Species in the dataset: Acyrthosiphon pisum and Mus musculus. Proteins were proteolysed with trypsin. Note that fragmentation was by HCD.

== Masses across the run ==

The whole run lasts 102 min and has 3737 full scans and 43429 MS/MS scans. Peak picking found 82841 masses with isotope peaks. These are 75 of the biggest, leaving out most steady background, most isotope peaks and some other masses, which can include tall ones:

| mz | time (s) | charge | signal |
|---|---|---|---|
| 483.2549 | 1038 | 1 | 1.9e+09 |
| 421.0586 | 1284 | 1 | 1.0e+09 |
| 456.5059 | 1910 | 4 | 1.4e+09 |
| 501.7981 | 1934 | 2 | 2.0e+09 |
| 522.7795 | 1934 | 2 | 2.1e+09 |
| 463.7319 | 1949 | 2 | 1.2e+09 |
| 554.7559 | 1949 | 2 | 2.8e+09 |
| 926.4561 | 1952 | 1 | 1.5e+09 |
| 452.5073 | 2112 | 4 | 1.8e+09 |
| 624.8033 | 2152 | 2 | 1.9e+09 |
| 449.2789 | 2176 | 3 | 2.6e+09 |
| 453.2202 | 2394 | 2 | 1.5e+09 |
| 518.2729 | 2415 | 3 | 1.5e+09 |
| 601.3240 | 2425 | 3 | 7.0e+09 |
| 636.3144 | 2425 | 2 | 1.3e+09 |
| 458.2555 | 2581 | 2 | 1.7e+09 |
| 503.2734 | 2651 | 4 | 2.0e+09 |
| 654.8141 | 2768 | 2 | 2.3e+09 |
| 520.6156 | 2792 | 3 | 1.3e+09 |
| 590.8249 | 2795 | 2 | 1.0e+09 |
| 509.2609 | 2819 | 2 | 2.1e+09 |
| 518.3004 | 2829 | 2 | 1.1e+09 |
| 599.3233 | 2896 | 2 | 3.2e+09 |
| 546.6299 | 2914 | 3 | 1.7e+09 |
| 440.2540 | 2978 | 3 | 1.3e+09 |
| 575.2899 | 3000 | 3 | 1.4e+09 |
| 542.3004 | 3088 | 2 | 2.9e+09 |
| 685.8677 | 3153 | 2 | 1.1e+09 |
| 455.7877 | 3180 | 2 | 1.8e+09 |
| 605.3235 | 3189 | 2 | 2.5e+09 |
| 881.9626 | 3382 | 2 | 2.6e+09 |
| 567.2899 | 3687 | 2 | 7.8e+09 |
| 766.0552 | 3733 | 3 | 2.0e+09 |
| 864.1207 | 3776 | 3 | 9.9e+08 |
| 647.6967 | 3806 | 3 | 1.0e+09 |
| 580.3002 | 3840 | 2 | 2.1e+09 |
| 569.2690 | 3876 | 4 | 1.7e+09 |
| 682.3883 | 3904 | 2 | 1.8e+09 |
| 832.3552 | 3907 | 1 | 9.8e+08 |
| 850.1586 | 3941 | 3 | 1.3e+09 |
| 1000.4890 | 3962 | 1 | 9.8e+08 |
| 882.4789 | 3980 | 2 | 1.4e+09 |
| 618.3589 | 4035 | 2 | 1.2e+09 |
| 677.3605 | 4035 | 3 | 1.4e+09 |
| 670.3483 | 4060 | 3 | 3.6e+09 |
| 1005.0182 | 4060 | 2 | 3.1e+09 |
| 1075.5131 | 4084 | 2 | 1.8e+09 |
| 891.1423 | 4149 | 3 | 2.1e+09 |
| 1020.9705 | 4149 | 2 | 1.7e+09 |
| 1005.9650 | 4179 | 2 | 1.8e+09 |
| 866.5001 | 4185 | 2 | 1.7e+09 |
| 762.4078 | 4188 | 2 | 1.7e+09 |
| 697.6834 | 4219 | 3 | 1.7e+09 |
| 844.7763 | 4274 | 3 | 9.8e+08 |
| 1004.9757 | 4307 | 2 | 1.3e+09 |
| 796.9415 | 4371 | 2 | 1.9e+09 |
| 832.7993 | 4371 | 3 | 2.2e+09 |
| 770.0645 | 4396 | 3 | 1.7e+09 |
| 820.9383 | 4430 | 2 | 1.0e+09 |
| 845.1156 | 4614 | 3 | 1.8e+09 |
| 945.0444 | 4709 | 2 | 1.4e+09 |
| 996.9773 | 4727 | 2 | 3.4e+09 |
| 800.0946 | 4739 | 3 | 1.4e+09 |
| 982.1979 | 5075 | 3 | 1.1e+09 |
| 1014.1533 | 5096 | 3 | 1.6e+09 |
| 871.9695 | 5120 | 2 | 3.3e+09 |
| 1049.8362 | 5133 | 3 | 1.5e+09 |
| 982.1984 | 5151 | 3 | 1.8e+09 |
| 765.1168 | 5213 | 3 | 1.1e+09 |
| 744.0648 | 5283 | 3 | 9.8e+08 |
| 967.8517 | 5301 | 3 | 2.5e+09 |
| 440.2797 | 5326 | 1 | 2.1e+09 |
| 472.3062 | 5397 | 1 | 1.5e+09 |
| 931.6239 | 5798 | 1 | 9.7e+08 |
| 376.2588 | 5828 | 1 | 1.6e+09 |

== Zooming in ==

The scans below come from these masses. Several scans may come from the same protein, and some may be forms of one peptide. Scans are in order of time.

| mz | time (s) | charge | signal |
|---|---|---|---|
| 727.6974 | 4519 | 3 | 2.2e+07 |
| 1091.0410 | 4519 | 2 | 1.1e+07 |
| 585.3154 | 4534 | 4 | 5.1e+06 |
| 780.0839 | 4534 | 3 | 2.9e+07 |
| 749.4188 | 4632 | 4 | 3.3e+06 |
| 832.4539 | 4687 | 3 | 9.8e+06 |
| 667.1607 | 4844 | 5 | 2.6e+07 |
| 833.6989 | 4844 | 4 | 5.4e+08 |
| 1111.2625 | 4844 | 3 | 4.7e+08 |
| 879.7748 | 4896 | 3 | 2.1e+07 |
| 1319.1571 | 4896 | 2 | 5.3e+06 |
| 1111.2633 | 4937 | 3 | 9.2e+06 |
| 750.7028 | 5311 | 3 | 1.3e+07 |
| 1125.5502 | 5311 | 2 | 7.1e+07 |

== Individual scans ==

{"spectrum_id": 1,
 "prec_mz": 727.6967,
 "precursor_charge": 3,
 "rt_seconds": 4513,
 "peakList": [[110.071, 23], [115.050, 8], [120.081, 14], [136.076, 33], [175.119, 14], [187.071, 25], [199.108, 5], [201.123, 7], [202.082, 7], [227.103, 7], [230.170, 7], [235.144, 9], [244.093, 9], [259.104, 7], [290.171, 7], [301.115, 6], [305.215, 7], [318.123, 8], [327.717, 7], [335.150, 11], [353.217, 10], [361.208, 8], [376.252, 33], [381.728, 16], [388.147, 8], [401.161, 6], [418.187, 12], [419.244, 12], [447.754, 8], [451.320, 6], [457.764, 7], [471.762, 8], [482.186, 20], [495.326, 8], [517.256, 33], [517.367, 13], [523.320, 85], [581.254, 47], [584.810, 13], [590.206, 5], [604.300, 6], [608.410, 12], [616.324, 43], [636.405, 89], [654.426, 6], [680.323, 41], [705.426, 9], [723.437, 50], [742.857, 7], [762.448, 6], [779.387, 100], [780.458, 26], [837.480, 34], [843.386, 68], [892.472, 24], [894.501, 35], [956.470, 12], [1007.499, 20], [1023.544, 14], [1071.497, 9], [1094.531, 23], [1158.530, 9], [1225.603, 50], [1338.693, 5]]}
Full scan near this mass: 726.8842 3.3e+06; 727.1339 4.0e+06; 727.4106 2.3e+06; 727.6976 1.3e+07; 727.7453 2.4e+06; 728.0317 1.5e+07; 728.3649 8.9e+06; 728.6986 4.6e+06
Possible peptides: {"(+304.21)-AFISGGGESDIYVVM(+15.99)C(+57.02)R": "very strong, 99%"}
Annotation:
y6-CH4SO 779.39
b3 636.41
b2 523.32
y6 843.39
b10 1225.60
b4 723.44
y4 581.25
y5-CH4SO 616.32
y5 680.32
b7 894.50
b6 837.48
Y immonium 136.08
y4-CH4SO 517.26
b1 376.25
b5 780.46
int. GE 187.07
y7-CH4SO 892.47
y9-CH4SO 1094.53
y8-CH4SO 1007.50
y3 482.19
y1 175.12
b8 1023.54
F immonium 120.08
y3-CH4SO 418.19
a3 608.41
y7 956.47
y2 335.15
y9 1158.53
int. GGE 244.09
b4-H2O 705.43
y8 1071.50
y2-NH3 318.12
int. GG 115.05
a2 495.33
int. SGGG 259.10
int. IS 201.12
whole tag 305.22
int. SGG 202.08
b5-H2O 762.45
int. GGGE 301.12
b11 1338.69

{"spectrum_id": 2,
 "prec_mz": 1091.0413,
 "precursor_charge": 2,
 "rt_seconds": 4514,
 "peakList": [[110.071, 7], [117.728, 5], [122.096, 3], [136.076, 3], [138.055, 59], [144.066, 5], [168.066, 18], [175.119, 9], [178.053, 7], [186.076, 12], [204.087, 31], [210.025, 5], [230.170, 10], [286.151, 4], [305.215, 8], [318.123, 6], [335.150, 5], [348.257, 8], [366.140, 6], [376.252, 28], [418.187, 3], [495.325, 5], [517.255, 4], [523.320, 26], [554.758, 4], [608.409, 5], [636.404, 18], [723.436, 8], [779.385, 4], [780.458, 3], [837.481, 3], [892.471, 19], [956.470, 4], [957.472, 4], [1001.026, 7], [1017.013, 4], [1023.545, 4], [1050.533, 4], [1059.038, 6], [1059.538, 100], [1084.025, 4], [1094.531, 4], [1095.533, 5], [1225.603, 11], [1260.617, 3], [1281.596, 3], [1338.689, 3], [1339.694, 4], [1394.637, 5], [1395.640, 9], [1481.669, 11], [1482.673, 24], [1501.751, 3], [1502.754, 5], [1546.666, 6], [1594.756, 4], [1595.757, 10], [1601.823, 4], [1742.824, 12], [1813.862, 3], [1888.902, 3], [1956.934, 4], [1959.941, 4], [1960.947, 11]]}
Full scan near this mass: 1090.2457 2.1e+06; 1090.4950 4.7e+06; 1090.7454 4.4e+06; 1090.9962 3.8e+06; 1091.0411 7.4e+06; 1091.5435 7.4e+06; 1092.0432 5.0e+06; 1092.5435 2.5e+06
The same neutral mass as scan 1, in a different charge state and at about the same time. The peaks in common include that scan's b5, b6, b8, b10, b11, y1, y2 and y7.
Possible peptides: {"(+304.21)-AFISGGGESDIYVVM(+15.99)C(+57.02)R": "very strong, 99%"}
Annotation:
b1 376.25
b2 523.32
y7-CH4SO 892.47
b3 636.40
b10 1225.60
y14-CH4SO 1481.67
y1 175.12
b4 723.44
a1 348.26
whole tag 305.22
parent-CH4SO²⁺ 1059.04
y2-NH3 318.12
y2 335.15
a2 495.33
a3 608.41
y9-CH4SO+i 1095.53
y13-CH4SO 1394.64
b11+i 1339.69
y7+i 957.47
y7 956.47
y9-CH4SO 1094.53
y15-CH4SO 1594.76
y4-CH4SO 517.26
y6-CH4SO 779.39
b8 1023.55
Y immonium 136.08
b11 1338.69
b5 780.46
y3-CH4SO 418.19
b12 1501.75
b6 837.48

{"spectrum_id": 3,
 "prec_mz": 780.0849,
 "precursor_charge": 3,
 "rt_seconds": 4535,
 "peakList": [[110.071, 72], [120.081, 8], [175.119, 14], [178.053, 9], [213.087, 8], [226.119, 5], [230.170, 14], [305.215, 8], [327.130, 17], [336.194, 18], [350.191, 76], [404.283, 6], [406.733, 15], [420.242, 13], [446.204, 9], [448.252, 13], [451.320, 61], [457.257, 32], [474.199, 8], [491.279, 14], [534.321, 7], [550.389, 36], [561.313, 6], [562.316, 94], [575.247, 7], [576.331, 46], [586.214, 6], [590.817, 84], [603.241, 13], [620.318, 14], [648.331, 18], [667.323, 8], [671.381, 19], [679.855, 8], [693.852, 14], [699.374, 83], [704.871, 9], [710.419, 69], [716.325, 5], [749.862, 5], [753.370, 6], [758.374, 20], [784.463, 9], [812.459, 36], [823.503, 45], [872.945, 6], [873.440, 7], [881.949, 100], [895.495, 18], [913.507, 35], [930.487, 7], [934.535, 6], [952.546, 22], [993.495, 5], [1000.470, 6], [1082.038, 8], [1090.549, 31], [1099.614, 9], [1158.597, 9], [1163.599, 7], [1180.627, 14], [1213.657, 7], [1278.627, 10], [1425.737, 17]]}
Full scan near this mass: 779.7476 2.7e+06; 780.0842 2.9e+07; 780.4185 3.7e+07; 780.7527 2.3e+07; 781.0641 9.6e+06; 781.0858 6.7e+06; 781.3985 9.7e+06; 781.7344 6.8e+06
Possible peptides: {"(+304.21)-DAAHITPDNFELC(+57.02)VK(+304.21)": "very strong, 99%"}
Annotation:
b3 562.32
b4 699.37
b4²⁺ 350.19
H immonium 110.07
y3 710.42
y1 451.32
y4 823.50
b5 812.46
y2 550.39
b6 913.51
b6²⁺ 457.26
y5 952.55
b11²⁺ 758.37
a4 671.38
b6-H2O 895.50
y9 1425.74
int. PDN 327.13
b5²⁺ 406.73
b10²⁺ 693.85
b2 491.28
b9²⁺ 620.32
b6-H2O²⁺ 448.25
b1 420.24
int. PDNFE 603.24
a5 784.46
y6 1099.61
int. PDNF 474.20
int. PD 213.09
F immonium 120.08
whole tag 305.22
y7 1213.66
a3 534.32
y5-H2O 934.54
int. PDNFEL 716.33
b11-NH3²⁺ 749.86

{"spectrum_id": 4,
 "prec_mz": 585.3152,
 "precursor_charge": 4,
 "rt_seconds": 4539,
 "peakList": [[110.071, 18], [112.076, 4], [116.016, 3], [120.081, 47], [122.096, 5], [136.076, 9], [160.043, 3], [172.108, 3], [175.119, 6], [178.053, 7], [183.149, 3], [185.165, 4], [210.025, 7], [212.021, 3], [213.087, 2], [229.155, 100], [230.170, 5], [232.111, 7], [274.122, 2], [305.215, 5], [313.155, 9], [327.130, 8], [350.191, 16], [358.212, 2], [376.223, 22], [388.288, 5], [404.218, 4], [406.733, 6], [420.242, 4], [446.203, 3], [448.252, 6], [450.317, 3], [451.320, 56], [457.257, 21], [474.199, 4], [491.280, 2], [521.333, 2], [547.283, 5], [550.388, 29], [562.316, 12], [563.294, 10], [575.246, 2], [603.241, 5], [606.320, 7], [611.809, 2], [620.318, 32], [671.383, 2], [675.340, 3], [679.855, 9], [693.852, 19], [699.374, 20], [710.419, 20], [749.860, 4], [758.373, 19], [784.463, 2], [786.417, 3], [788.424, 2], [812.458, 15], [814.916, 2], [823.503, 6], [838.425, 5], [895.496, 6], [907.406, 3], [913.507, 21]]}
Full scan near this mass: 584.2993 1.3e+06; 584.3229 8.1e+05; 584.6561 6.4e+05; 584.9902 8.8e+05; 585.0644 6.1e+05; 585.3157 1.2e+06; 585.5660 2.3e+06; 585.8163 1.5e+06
The same neutral mass as scan 3, in a different charge state and at about the same time. Shared peaks include scan 3's b6²⁺, b9²⁺, b10²⁺, b11²⁺, y1, y2, y3 and y4.
Possible peptides: {"(+304.21)-DAAHITPDNFELC(+57.02)VK(+304.21)": "very strong, 99%"}
Annotation:
y1 451.32
F immonium 120.08
b9²⁺ 620.32
y2 550.39
b6²⁺ 457.26
b6 913.51
y3 710.42
b4 699.37
b11²⁺ 758.37
b10²⁺ 693.85
H immonium 110.07
b4²⁺ 350.19
b5 812.46
b3 562.32
b8²⁺ 563.29
int. PDN 327.13
b6-H2O 895.50
b5²⁺ 406.73
b6-H2O²⁺ 448.25
y4 823.50
whole tag 305.22
int. PDNFE 603.24
int. PDNF 474.20
b11-NH3²⁺ 749.86
b1 420.24
b2 491.28
int. PD 213.09
a5 784.46
a4 671.38
int. LC(+57.02) 274.12
b9-NH3²⁺ 611.81
b12²⁺ 814.92

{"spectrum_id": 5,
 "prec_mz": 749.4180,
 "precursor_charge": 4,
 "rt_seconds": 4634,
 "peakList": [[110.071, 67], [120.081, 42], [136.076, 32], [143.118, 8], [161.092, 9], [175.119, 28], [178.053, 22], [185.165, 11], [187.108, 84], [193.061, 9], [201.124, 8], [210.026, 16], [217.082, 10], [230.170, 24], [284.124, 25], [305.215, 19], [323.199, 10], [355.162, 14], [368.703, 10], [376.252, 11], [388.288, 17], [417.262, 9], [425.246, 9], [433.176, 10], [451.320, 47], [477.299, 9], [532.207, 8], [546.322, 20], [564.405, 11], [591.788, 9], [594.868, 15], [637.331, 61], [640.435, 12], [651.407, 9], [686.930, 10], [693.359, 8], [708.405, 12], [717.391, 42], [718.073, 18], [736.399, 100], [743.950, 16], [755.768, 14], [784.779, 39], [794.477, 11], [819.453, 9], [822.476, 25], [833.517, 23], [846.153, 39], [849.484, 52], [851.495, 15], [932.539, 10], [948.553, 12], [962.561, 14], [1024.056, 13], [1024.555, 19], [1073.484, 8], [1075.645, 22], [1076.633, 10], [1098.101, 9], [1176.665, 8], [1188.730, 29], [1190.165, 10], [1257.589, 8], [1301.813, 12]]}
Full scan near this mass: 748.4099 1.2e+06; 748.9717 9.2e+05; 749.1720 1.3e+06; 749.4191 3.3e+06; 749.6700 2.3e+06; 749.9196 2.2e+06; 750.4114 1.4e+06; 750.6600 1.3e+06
Possible peptides: {"(+304.21)-ATC(+57.02)VLVSEENTNAIIIEPEK(+304.21)R": "very strong, 99%"}
Annotation:
b4 736.40
b3 637.33
b5 849.48
y7 1188.73
y1 175.12
y4 833.52
y6 1075.65
y15²⁺+i 1024.56
whole tag 305.22
y10²⁺ 743.95
y12²⁺ 851.50
y7²⁺ 594.87
y5 962.56
y15²⁺ 1024.06
y8 1301.81
a4 708.41
b6 948.55
b1 376.25
y11²⁺ 794.48
y9²⁺ 686.93
y8²⁺ 651.41
y4²⁺ 417.26
b2 477.30

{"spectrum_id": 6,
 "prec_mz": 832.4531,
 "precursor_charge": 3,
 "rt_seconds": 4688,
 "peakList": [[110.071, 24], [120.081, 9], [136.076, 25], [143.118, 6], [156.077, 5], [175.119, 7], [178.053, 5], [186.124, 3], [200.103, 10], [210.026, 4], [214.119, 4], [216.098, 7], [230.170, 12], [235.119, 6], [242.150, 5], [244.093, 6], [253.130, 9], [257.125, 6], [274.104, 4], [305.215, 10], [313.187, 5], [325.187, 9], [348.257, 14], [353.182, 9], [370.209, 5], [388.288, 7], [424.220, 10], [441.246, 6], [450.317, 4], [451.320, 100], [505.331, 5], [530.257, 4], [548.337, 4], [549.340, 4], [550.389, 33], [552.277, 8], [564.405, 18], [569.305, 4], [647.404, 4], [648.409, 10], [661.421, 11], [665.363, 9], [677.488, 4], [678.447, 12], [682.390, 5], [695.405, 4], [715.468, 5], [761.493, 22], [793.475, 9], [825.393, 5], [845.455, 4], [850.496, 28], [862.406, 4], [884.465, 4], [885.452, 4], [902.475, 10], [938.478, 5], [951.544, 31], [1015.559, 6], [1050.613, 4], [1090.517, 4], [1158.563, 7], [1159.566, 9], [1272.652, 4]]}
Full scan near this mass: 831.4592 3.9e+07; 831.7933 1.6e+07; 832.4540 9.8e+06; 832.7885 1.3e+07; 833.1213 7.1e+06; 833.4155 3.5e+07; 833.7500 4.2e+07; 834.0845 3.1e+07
Possible peptides: {"QAGIAQLYGIAGSTNVTGDQVK(+304.21)": "very strong, 99%"}
Annotation:
y1 451.32
y2 550.39
y6 951.54
y5 850.50
Y immonium 136.08
y3 678.45
y3-NH3 661.42
b9 902.48
whole tag 305.22
b2 200.10
b5-NH3 424.22
b4-NH3 353.18
b7-NH3 665.36
y4 793.48
b6-NH3 552.28
int. TN 216.10
b10 1015.56
int. DQ 244.09
b5 441.25
b3 257.13
b7 682.39
b4 370.21
int. IAQ 313.19
int. QL 242.15
b6 569.31
b9-NH3 885.45
b9-H2O 884.47
y7 1050.61
b8 845.46
int. TGD 274.10
int. NV 214.12
int. NV-CO 186.12

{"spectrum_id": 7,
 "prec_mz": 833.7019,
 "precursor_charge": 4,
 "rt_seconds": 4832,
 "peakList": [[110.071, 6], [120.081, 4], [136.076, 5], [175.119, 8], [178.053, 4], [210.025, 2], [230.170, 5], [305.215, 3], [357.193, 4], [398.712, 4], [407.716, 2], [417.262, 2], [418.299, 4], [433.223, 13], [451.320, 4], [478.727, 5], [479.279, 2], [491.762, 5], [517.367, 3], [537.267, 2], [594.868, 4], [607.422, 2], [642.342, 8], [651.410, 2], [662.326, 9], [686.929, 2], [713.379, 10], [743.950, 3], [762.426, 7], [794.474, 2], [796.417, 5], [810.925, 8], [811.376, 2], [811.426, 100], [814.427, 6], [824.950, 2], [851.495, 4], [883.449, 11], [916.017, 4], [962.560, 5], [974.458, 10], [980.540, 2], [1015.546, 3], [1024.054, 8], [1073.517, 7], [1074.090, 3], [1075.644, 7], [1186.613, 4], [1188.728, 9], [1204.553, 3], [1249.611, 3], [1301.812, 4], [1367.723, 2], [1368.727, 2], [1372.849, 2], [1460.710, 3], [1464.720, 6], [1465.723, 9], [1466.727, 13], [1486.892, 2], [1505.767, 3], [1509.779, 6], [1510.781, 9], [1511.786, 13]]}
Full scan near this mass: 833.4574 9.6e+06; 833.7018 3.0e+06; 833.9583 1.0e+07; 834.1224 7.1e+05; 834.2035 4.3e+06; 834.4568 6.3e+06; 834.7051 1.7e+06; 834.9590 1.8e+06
Relative to scan 5, this peptide measures about 337.14 Da heavier. Recurring here: scan 5's y7²⁺, y8, y8²⁺, y9²⁺, y10²⁺, y11²⁺, y12²⁺ and y15²⁺. Moved by the same mass: that scan's b1 to 713.38 (b4 here), b2 to 814.43 (b5 here), b3 to 974.46 (b6 here), b4 to 1073.52 (b7 here), b5 to 1186.61 (b8 here).
Possible peptides: {"(+304.21)-SSYATC(+57.02)VLVSEENTNAIIIEPEK(+304.21)R": "very strong, 99%"}
Annotation:
b6 974.46
b4 713.38
y7 1188.73
b3 642.34
y15²⁺ 1024.05
y1 175.12
b7 1073.52
y6 1075.64
b5 814.43
b5-H2O 796.42
y5 962.56
Y immonium 136.08
y8 1301.81
y7²⁺ 594.87
y13²⁺ 916.02
y12²⁺ 851.50
b8 1186.61
y10²⁺ 743.95
whole tag 305.22
y15-NH3²⁺ 1015.55
y8²⁺ 651.41
y14²⁺ 980.54
y9 1372.85
y11²⁺ 794.47
y2 607.42
b2 479.28
y9²⁺ 686.93
y4²⁺ 417.26
y10 1486.89

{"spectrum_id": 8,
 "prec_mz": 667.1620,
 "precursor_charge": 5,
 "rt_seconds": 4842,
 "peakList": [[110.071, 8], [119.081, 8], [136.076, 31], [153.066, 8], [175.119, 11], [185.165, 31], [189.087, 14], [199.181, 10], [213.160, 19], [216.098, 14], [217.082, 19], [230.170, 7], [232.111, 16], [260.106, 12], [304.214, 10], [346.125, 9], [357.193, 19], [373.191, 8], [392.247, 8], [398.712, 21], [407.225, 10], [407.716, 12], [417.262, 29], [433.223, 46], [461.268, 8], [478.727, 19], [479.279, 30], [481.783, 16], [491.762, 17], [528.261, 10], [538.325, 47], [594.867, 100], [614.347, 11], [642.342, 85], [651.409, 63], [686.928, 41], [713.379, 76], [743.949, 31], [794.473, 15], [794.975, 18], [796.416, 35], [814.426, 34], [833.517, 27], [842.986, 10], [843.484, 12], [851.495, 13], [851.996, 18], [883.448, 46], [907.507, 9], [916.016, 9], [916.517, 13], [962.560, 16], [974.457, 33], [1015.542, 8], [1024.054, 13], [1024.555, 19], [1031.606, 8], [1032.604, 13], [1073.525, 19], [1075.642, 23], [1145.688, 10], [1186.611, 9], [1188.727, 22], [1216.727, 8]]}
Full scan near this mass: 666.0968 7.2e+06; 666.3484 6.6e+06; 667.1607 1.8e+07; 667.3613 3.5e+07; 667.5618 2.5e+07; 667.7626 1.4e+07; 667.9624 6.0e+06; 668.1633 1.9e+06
The same neutral mass as scan 7, at another charge and at about the same time. Shared peaks include that scan's y7²⁺, y8²⁺, y9²⁺, y10²⁺, y11²⁺, y12²⁺, y13²⁺ and y15²⁺.
Possible peptides: {"(+304.21)-SSYATC(+57.02)VLVSEENTNAIIIEPEK(+304.21)R": "very strong, 99%"}
Annotation:
y7²⁺ 594.87
b3 642.34
b4 713.38
y8²⁺ 651.41
y6²⁺ 538.33
y9²⁺ 686.93
b5-H2O 796.42
b5 814.43
b6 974.46
y10²⁺ 743.95
int. VL-CO 185.17
Y immonium 136.08
b2 479.28
y4²⁺ 417.26
y4 833.52
y6 1075.64
y7 1188.73
int. VL 213.16
y15²⁺+i 1024.56
int. SE 217.08
b7 1073.53
y11²⁺+i 794.98
y12²⁺+i 852.00
int. C(+57.02)V-CO 232.11
y5²⁺ 481.78
y5 962.56
y11²⁺ 794.47
int. NT 216.10
int. SE-CO 189.09
y12²⁺ 851.50
y15²⁺ 1024.05
y13²⁺+i 916.52
int. C(+57.02)V 260.11
y12-NH3²⁺+i 843.48
a3 614.35
y1 175.12
y12-NH3²⁺ 842.99
y2²⁺ 304.21
y13²⁺ 916.02
y13-NH3²⁺ 907.51
int. SEE 346.13
b8 1186.61
int. C(+57.02)VL 373.19
y15-NH3²⁺ 1015.54
b1 392.25
b2-H2O 461.27

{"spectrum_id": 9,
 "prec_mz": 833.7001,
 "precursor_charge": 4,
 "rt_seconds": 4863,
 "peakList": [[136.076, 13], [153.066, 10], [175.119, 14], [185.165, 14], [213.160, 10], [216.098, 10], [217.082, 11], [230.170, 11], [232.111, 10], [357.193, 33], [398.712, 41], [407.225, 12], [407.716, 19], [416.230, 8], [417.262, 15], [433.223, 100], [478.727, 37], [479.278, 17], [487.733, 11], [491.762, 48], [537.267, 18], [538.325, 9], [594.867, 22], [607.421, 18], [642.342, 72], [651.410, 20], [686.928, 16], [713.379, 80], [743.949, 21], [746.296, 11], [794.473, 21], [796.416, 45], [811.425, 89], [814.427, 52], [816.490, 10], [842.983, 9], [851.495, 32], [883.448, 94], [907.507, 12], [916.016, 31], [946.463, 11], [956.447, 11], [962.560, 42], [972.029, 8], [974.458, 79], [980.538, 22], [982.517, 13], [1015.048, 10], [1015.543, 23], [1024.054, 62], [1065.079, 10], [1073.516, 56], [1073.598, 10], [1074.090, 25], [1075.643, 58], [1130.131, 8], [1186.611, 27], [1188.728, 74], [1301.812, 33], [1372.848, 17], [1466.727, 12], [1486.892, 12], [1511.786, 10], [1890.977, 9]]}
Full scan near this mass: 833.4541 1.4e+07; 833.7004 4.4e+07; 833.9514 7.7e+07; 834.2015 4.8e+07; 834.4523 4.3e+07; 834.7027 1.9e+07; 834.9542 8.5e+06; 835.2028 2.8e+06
The same neutral mass as scan 8, in a different charge state and at about the same time. Shared peaks include scan 8's y7²⁺, y8²⁺, y9²⁺, y10²⁺, y11²⁺, y12²⁺, y13²⁺ and y15²⁺.
Possible peptides: {"(+304.21)-SSYATC(+57.02)VLVSEENTNAIIIEPEK(+304.21)R": "very strong, 99%"}
Annotation:
b4 713.38
b6 974.46
y7 1188.73
b3 642.34
y15²⁺ 1024.05
y6 1075.64
b7 1073.52
b5 814.43
b5-H2O 796.42
y5 962.56
y8 1301.81
y12²⁺ 851.50
y13²⁺ 916.02
b8 1186.61
y15-NH3²⁺ 1015.54
y7²⁺ 594.87
y14²⁺ 980.54
y11²⁺ 794.47
y10²⁺ 743.95
y8²⁺ 651.41
y2 607.42
y9 1372.85
b2 479.28
y9²⁺ 686.93
y4²⁺ 417.26
y1 175.12
int. VL-CO 185.17
Y immonium 136.08
y10 1486.89
y13-NH3²⁺ 907.51
b6-H2O 956.45
a6 946.46
int. SE 217.08
int. VL 213.16
int. NT 216.10
y15-H2O²⁺ 1015.05
y4-NH3 816.49
y16-NH3²⁺ 1065.08
y12-NH3²⁺ 842.98
y6²⁺ 538.33
y17²⁺ 1130.13
y14-NH3²⁺ 972.03

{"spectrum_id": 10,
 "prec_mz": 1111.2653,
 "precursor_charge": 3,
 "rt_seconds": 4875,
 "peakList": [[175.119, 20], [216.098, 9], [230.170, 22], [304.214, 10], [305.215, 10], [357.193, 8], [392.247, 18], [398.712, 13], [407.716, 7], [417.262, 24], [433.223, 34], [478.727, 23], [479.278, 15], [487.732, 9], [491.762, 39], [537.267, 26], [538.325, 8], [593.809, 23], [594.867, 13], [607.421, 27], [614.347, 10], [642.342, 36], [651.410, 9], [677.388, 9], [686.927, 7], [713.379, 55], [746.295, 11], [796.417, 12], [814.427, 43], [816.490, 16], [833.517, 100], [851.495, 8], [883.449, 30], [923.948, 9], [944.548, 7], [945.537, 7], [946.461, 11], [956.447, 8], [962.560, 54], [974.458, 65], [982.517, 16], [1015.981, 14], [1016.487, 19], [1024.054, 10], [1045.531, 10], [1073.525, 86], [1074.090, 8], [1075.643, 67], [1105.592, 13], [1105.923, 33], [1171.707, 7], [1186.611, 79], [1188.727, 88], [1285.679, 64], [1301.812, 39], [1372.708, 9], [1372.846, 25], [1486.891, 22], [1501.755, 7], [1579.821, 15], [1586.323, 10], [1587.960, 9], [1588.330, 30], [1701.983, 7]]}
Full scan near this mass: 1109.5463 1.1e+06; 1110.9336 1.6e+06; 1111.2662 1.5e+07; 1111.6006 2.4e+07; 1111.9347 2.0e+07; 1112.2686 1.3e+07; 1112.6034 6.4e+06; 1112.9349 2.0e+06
Same neutral mass as scan 8, in a different charge state. Recurring here: that scan's y6, y6²⁺, y7, y7²⁺, y8²⁺, y9²⁺, y12²⁺ and y15²⁺.
Possible peptides: {"(+304.21)-SSYATC(+57.02)VLVSEENTNAIIIEPEK(+304.21)R": "very strong, 99%"}
Annotation:
y4 833.52
y7 1188.73
b7 1073.53
b8 1186.61
y6 1075.64
b6 974.46
b9 1285.68
b4 713.38
y5 962.56
b5 814.43
y8 1301.81
b3 642.34
parent-NH3³⁺+i 1105.92
y2 607.42
y9 1372.85
y4²⁺ 417.26
y10 1486.89
y1 175.12
b1 392.25
y4-NH3 816.49
b2 479.28
parent-NH3³⁺ 1105.59
y7²⁺ 594.87
b5-H2O 796.42
a6 946.46
a7 1045.53
a3 614.35
y15²⁺ 1024.05
whole tag 305.22
y2²⁺ 304.21
b10 1372.71
y8²⁺ 651.41
int. NT 216.10
b6-H2O 956.45
y6²⁺ 538.33
y12²⁺ 851.50
y9²⁺ 686.93
y5-NH3 945.54
y12 1701.98
y5-H2O 944.55
y7-NH3 1171.71
b11 1501.76

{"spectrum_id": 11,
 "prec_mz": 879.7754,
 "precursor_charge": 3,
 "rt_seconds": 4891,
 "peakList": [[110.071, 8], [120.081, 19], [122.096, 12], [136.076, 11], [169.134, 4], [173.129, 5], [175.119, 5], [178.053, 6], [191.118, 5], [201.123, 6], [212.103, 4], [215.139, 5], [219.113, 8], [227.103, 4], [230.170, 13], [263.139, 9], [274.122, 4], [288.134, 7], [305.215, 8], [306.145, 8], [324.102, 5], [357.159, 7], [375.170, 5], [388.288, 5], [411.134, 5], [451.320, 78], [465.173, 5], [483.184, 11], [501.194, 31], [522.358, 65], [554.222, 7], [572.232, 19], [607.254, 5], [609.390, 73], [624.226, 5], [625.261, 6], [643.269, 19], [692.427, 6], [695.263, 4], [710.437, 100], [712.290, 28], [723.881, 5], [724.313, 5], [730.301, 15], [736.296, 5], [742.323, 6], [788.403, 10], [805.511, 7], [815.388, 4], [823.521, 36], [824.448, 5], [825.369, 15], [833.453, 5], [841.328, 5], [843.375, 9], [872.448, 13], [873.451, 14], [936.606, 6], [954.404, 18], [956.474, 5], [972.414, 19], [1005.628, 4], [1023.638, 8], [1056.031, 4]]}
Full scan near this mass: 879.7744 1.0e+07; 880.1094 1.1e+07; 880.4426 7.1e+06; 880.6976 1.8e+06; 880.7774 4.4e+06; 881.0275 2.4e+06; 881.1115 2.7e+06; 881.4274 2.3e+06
Possible peptides: {"FASYC(+57.02)LTEPGSGSDAASLLTSAK(+304.21)": "very strong, 99%"}
Annotation:
y4 710.44
y1 451.32
y3 609.39
y2 522.36
y5 823.52
int. PGSGSD 501.19
b8 972.41
F immonium 120.08
b8-H2O 954.40
Y immonium 136.08
b7 843.38
b2 219.11
y7 1023.64
b3 306.15
whole tag 305.22
y5-H2O 805.51
int. C(+57.02)LT-H2O 357.16
b3-H2O 288.13
y4-H2O 692.43
y6 936.61
b6 742.32
int. SL 201.12
int. SL-CO 173.13
int. SYC(+57.02) 411.13
y15-H2O²⁺ 824.45
y15²⁺ 833.45
int. YC(+57.02) 324.10
b6-H2O 724.31
a2 191.12
int. LT 215.14
int. C(+57.02)LT 375.17
int. EP 227.10
int. C(+57.02)L 274.12
y7-H2O 1005.63

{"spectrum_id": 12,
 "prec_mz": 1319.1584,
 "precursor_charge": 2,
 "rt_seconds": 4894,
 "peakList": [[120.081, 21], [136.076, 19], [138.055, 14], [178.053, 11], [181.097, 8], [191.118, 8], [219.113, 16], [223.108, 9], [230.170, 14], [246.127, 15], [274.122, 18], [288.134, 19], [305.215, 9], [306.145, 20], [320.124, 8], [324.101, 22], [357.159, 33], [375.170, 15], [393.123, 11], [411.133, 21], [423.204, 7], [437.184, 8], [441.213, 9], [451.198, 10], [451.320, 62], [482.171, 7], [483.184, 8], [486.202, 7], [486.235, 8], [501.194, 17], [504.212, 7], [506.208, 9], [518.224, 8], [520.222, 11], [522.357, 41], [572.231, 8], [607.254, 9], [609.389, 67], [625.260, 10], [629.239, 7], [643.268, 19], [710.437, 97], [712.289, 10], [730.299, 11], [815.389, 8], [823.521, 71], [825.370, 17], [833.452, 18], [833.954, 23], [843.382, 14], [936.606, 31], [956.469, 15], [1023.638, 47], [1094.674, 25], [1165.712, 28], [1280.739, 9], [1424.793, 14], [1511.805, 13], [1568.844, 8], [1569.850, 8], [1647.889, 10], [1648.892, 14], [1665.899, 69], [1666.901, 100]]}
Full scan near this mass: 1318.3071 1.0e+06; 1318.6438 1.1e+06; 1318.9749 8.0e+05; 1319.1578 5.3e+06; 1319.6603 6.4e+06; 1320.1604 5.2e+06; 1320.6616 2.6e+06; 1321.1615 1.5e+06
Same neutral mass as scan 11, in a different charge state and at about the same time. Shared peaks include scan 11's y1, y2, y3, y4, y5, y6, y7 and y15²⁺.
Possible peptides: {"FASYC(+57.02)LTEPGSGSDAASLLTSAK(+304.21)": "very strong, 99%"}
Annotation:
y15+i 1666.90
y4 710.44
y5 823.52
y15 1665.90
y3 609.39
y1 451.32
y7 1023.64
y2 522.36
int. C(+57.02)LT-H2O 357.16
y6 936.61
y9 1165.71
y8 1094.67
y15²⁺+i 833.95
int. YC(+57.02) 324.10
F immonium 120.08
int. SYC(+57.02) 411.13
b3 306.15
Y immonium 136.08
b3-H2O 288.13
y15²⁺ 833.45
int. C(+57.02)L 274.12
int. PGSGSD 501.19
b2 219.11
int. C(+57.02)LT 375.17
int. C(+57.02)L-CO 246.13
y15-H2O+i 1648.89
y12 1424.79
int. SYC(+57.02)-H2O 393.12
y15-H2O 1647.89
b4-H2O 451.20
whole tag 305.22
y10 1280.74
y14+i 1569.85
int. YC(+57.02)L 437.18
y14 1568.84
a2 191.12
int. C(+57.02)LTE 504.21
int. ASYC(+57.02) 482.17
b5 629.24

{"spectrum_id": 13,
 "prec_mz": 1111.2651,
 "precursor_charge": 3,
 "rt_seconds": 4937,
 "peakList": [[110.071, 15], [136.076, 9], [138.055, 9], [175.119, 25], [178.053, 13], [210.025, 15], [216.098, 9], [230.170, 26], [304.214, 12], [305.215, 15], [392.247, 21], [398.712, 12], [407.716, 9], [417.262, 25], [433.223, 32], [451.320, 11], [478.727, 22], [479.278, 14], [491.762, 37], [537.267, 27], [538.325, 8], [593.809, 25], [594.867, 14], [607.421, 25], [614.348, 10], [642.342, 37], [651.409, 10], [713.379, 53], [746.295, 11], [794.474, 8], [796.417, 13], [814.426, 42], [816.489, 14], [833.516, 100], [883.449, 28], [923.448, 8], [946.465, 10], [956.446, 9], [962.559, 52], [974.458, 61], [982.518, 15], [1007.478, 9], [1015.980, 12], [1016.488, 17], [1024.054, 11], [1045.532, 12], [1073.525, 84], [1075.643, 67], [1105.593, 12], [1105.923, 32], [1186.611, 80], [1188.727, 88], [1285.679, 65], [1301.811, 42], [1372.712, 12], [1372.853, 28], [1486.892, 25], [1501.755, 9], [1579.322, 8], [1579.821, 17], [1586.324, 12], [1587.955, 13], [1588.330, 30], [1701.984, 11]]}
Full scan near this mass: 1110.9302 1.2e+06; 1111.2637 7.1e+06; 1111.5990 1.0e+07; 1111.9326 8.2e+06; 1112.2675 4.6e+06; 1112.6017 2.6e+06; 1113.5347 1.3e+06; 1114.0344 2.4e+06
Same neutral mass as scan 8, at another charge, but 2 min later. The peaks in common include scan 8's y5, y6, y6²⁺, y7, y7²⁺, y8²⁺, y11²⁺ and y15²⁺.
Possible peptides: {"(+304.21)-SSYATC(+57.02)VLVSEENTNAIIIEPEK(+304.21)R": "very strong, 99%"}
Annotation:
y4 833.52
y7 1188.73
b7 1073.53
b8 1186.61
y6 1075.64
b9 1285.68
b6 974.46
b4 713.38
y5 962.56
b5 814.43
y8 1301.81
b3 642.34
parent-NH3³⁺+i 1105.92
y9 1372.85
y10 1486.89
y4²⁺ 417.26
y2 607.42
y1 175.12
b1 392.25
b23²⁺+i 1579.82
whole tag 305.22
b2 479.28
y7²⁺ 594.87
y4-NH3 816.49
b5-H2O 796.42
parent-NH3³⁺ 1105.59
y2²⁺ 304.21
a7 1045.53
b10 1372.71
y12 1701.98
y15²⁺ 1024.05
a6 946.47
y8²⁺ 651.41
a3 614.35
int. NT 216.10
Y immonium 136.08
b6-H2O 956.45
b11 1501.76
b23²⁺ 1579.32
y11²⁺ 794.47
y6²⁺ 538.33

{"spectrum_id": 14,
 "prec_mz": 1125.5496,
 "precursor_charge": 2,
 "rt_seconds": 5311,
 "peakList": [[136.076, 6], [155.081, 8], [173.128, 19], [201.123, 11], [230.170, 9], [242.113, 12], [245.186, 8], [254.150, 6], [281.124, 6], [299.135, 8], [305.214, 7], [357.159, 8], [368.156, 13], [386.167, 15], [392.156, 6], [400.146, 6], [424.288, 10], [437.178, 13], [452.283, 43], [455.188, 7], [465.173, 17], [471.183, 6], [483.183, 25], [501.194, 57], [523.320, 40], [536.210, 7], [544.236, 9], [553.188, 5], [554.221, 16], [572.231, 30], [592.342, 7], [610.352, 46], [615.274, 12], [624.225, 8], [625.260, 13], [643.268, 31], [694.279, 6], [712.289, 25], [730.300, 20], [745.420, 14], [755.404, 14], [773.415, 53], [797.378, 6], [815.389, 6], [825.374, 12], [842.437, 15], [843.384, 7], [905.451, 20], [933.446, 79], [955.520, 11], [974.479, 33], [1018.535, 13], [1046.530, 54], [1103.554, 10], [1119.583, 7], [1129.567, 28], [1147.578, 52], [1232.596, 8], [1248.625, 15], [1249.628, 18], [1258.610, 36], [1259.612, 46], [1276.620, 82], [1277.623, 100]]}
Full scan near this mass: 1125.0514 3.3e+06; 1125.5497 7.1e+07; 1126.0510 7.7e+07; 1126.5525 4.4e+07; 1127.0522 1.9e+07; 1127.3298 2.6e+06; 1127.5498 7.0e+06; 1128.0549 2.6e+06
Possible peptides: {"(+304.21)-FASYC(+57.02)LTEPGSGSDAASLL": "very strong, 99%"}
Annotation:
b8+i 1277.62
b8 1276.62
b5 933.45
int. PGSGSD 501.19
b6 1046.53
b4 773.42
b7 1147.58
b3 610.35
b8-H2O+i 1259.61
b1 452.28
b2 523.32
b8-H2O 1258.61
y11 974.48
b7-H2O 1129.57
a5 905.45
int. SL-CO 173.13
a8+i 1249.63
int. PGSGS 386.17
a8 1248.63
a4 745.42
b4-H2O 755.40
a6 1018.54
int. PGS 242.11
int. SL 201.12
a1 424.29
int. PGSG 299.14
int. PG 155.08
y2 245.19
whole tag 305.21
b3-H2O 592.34
a7 1119.58
Y immonium 136.08

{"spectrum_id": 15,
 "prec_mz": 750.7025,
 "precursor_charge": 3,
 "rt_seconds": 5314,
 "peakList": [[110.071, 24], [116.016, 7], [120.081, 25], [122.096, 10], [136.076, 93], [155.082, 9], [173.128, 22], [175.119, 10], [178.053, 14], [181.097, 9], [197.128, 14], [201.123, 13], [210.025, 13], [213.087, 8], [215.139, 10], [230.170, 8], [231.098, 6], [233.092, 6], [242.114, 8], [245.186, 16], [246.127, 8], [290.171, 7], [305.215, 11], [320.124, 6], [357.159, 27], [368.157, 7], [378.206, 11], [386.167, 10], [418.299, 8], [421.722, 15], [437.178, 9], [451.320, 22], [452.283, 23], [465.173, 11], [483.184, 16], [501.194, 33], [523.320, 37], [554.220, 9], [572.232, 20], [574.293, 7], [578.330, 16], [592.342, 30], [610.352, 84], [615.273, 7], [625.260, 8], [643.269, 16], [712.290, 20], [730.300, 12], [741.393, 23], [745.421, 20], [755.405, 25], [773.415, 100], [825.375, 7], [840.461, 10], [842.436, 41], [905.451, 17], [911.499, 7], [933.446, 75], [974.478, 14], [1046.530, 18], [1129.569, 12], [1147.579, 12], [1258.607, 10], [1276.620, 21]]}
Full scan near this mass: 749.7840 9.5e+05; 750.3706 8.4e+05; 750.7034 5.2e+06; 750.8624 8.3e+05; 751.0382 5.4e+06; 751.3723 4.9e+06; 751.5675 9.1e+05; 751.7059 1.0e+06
The same neutral mass as scan 14, in a different charge state and at about the same time. Recurring here: that scan's b3, b4, b5, b6, b7, b8, y2 and y11.
Possible peptides: {"(+304.21)-FASYC(+57.02)LTEPGSGSDAASLL": "very strong, 99%"}
Annotation:
b4 773.42
Y immonium 136.08
b3 610.35
b5 933.45
b2 523.32
int. PGSGSD 501.19
b3-H2O 592.34
b4-H2O 755.41
F immonium 120.08
b1 452.28
int. SL-CO 173.13
b8 1276.62
a4 745.42
b6 1046.53
a5 905.45
y2 245.19
y11 974.48
int. LT-H2O 197.13
int. SL 201.12
b7-H2O 1129.57
b7 1147.58
whole tag 305.22
b8-H2O 1258.61
int. LT 215.14
int. PGSGS 386.17
int. PG 155.08
int. PGS 242.11
int. TE-H2O 213.09
int. TE 231.10

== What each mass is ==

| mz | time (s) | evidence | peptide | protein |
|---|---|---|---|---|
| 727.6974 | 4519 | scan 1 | (+304.21)-AFISGGGESDIYVVM(+15.99)C(+57.02)R | Acad8 |
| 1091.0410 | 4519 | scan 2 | (+304.21)-AFISGGGESDIYVVM(+15.99)C(+57.02)R | Acad8 |
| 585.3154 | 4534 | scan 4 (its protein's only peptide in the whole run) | (+304.21)-DAAHITPDNFELC(+57.02)VK(+304.21) | Gbf1 (rests on one peptide) |
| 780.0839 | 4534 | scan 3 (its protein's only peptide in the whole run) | (+304.21)-DAAHITPDNFELC(+57.02)VK(+304.21) | Gbf1 (rests on one peptide) |
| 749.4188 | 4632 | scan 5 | (+304.21)-ATC(+57.02)VLVSEENTNAIIIEPEK(+304.21)R | Fbp1 |
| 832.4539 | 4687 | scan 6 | QAGIAQLYGIAGSTNVTGDQVK(+304.21) | Fbp1 |
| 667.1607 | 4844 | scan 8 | (+304.21)-SSYATC(+57.02)VLVSEENTNAIIIEPEK(+304.21)R | Fbp1 |
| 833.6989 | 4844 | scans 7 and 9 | (+304.21)-SSYATC(+57.02)VLVSEENTNAIIIEPEK(+304.21)R | Fbp1 |
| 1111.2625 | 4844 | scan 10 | (+304.21)-SSYATC(+57.02)VLVSEENTNAIIIEPEK(+304.21)R | Fbp1 |
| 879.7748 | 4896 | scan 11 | FASYC(+57.02)LTEPGSGSDAASLLTSAK(+304.21) | Acad8 |
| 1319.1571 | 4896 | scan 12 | FASYC(+57.02)LTEPGSGSDAASLLTSAK(+304.21) | Acad8 |
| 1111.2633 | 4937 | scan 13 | (+304.21)-SSYATC(+57.02)VLVSEENTNAIIIEPEK(+304.21)R | Fbp1 |
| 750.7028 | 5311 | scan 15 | (+304.21)-FASYC(+57.02)LTEPGSGSDAASLL | Acad8 |
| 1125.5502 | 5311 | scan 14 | (+304.21)-FASYC(+57.02)LTEPGSGSDAASLL | Acad8 |

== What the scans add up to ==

- Scans 1, 2, 11, 12, 14 and 15: 3 peptides of Isobutyryl-CoA dehydrogenase, mitochondrial (Acad8, Q9D7B6). These scans cover residues 153-175 and 188-204 of its 413 residues.
- Scans 5, 6, 7, 8, 9, 10 and 13: 3 peptides of Fructose-1,6-bisphosphatase 1 (Fbp1, Q9QXD6). These scans cover residues 51-72 and 88-111 of its 338 residues.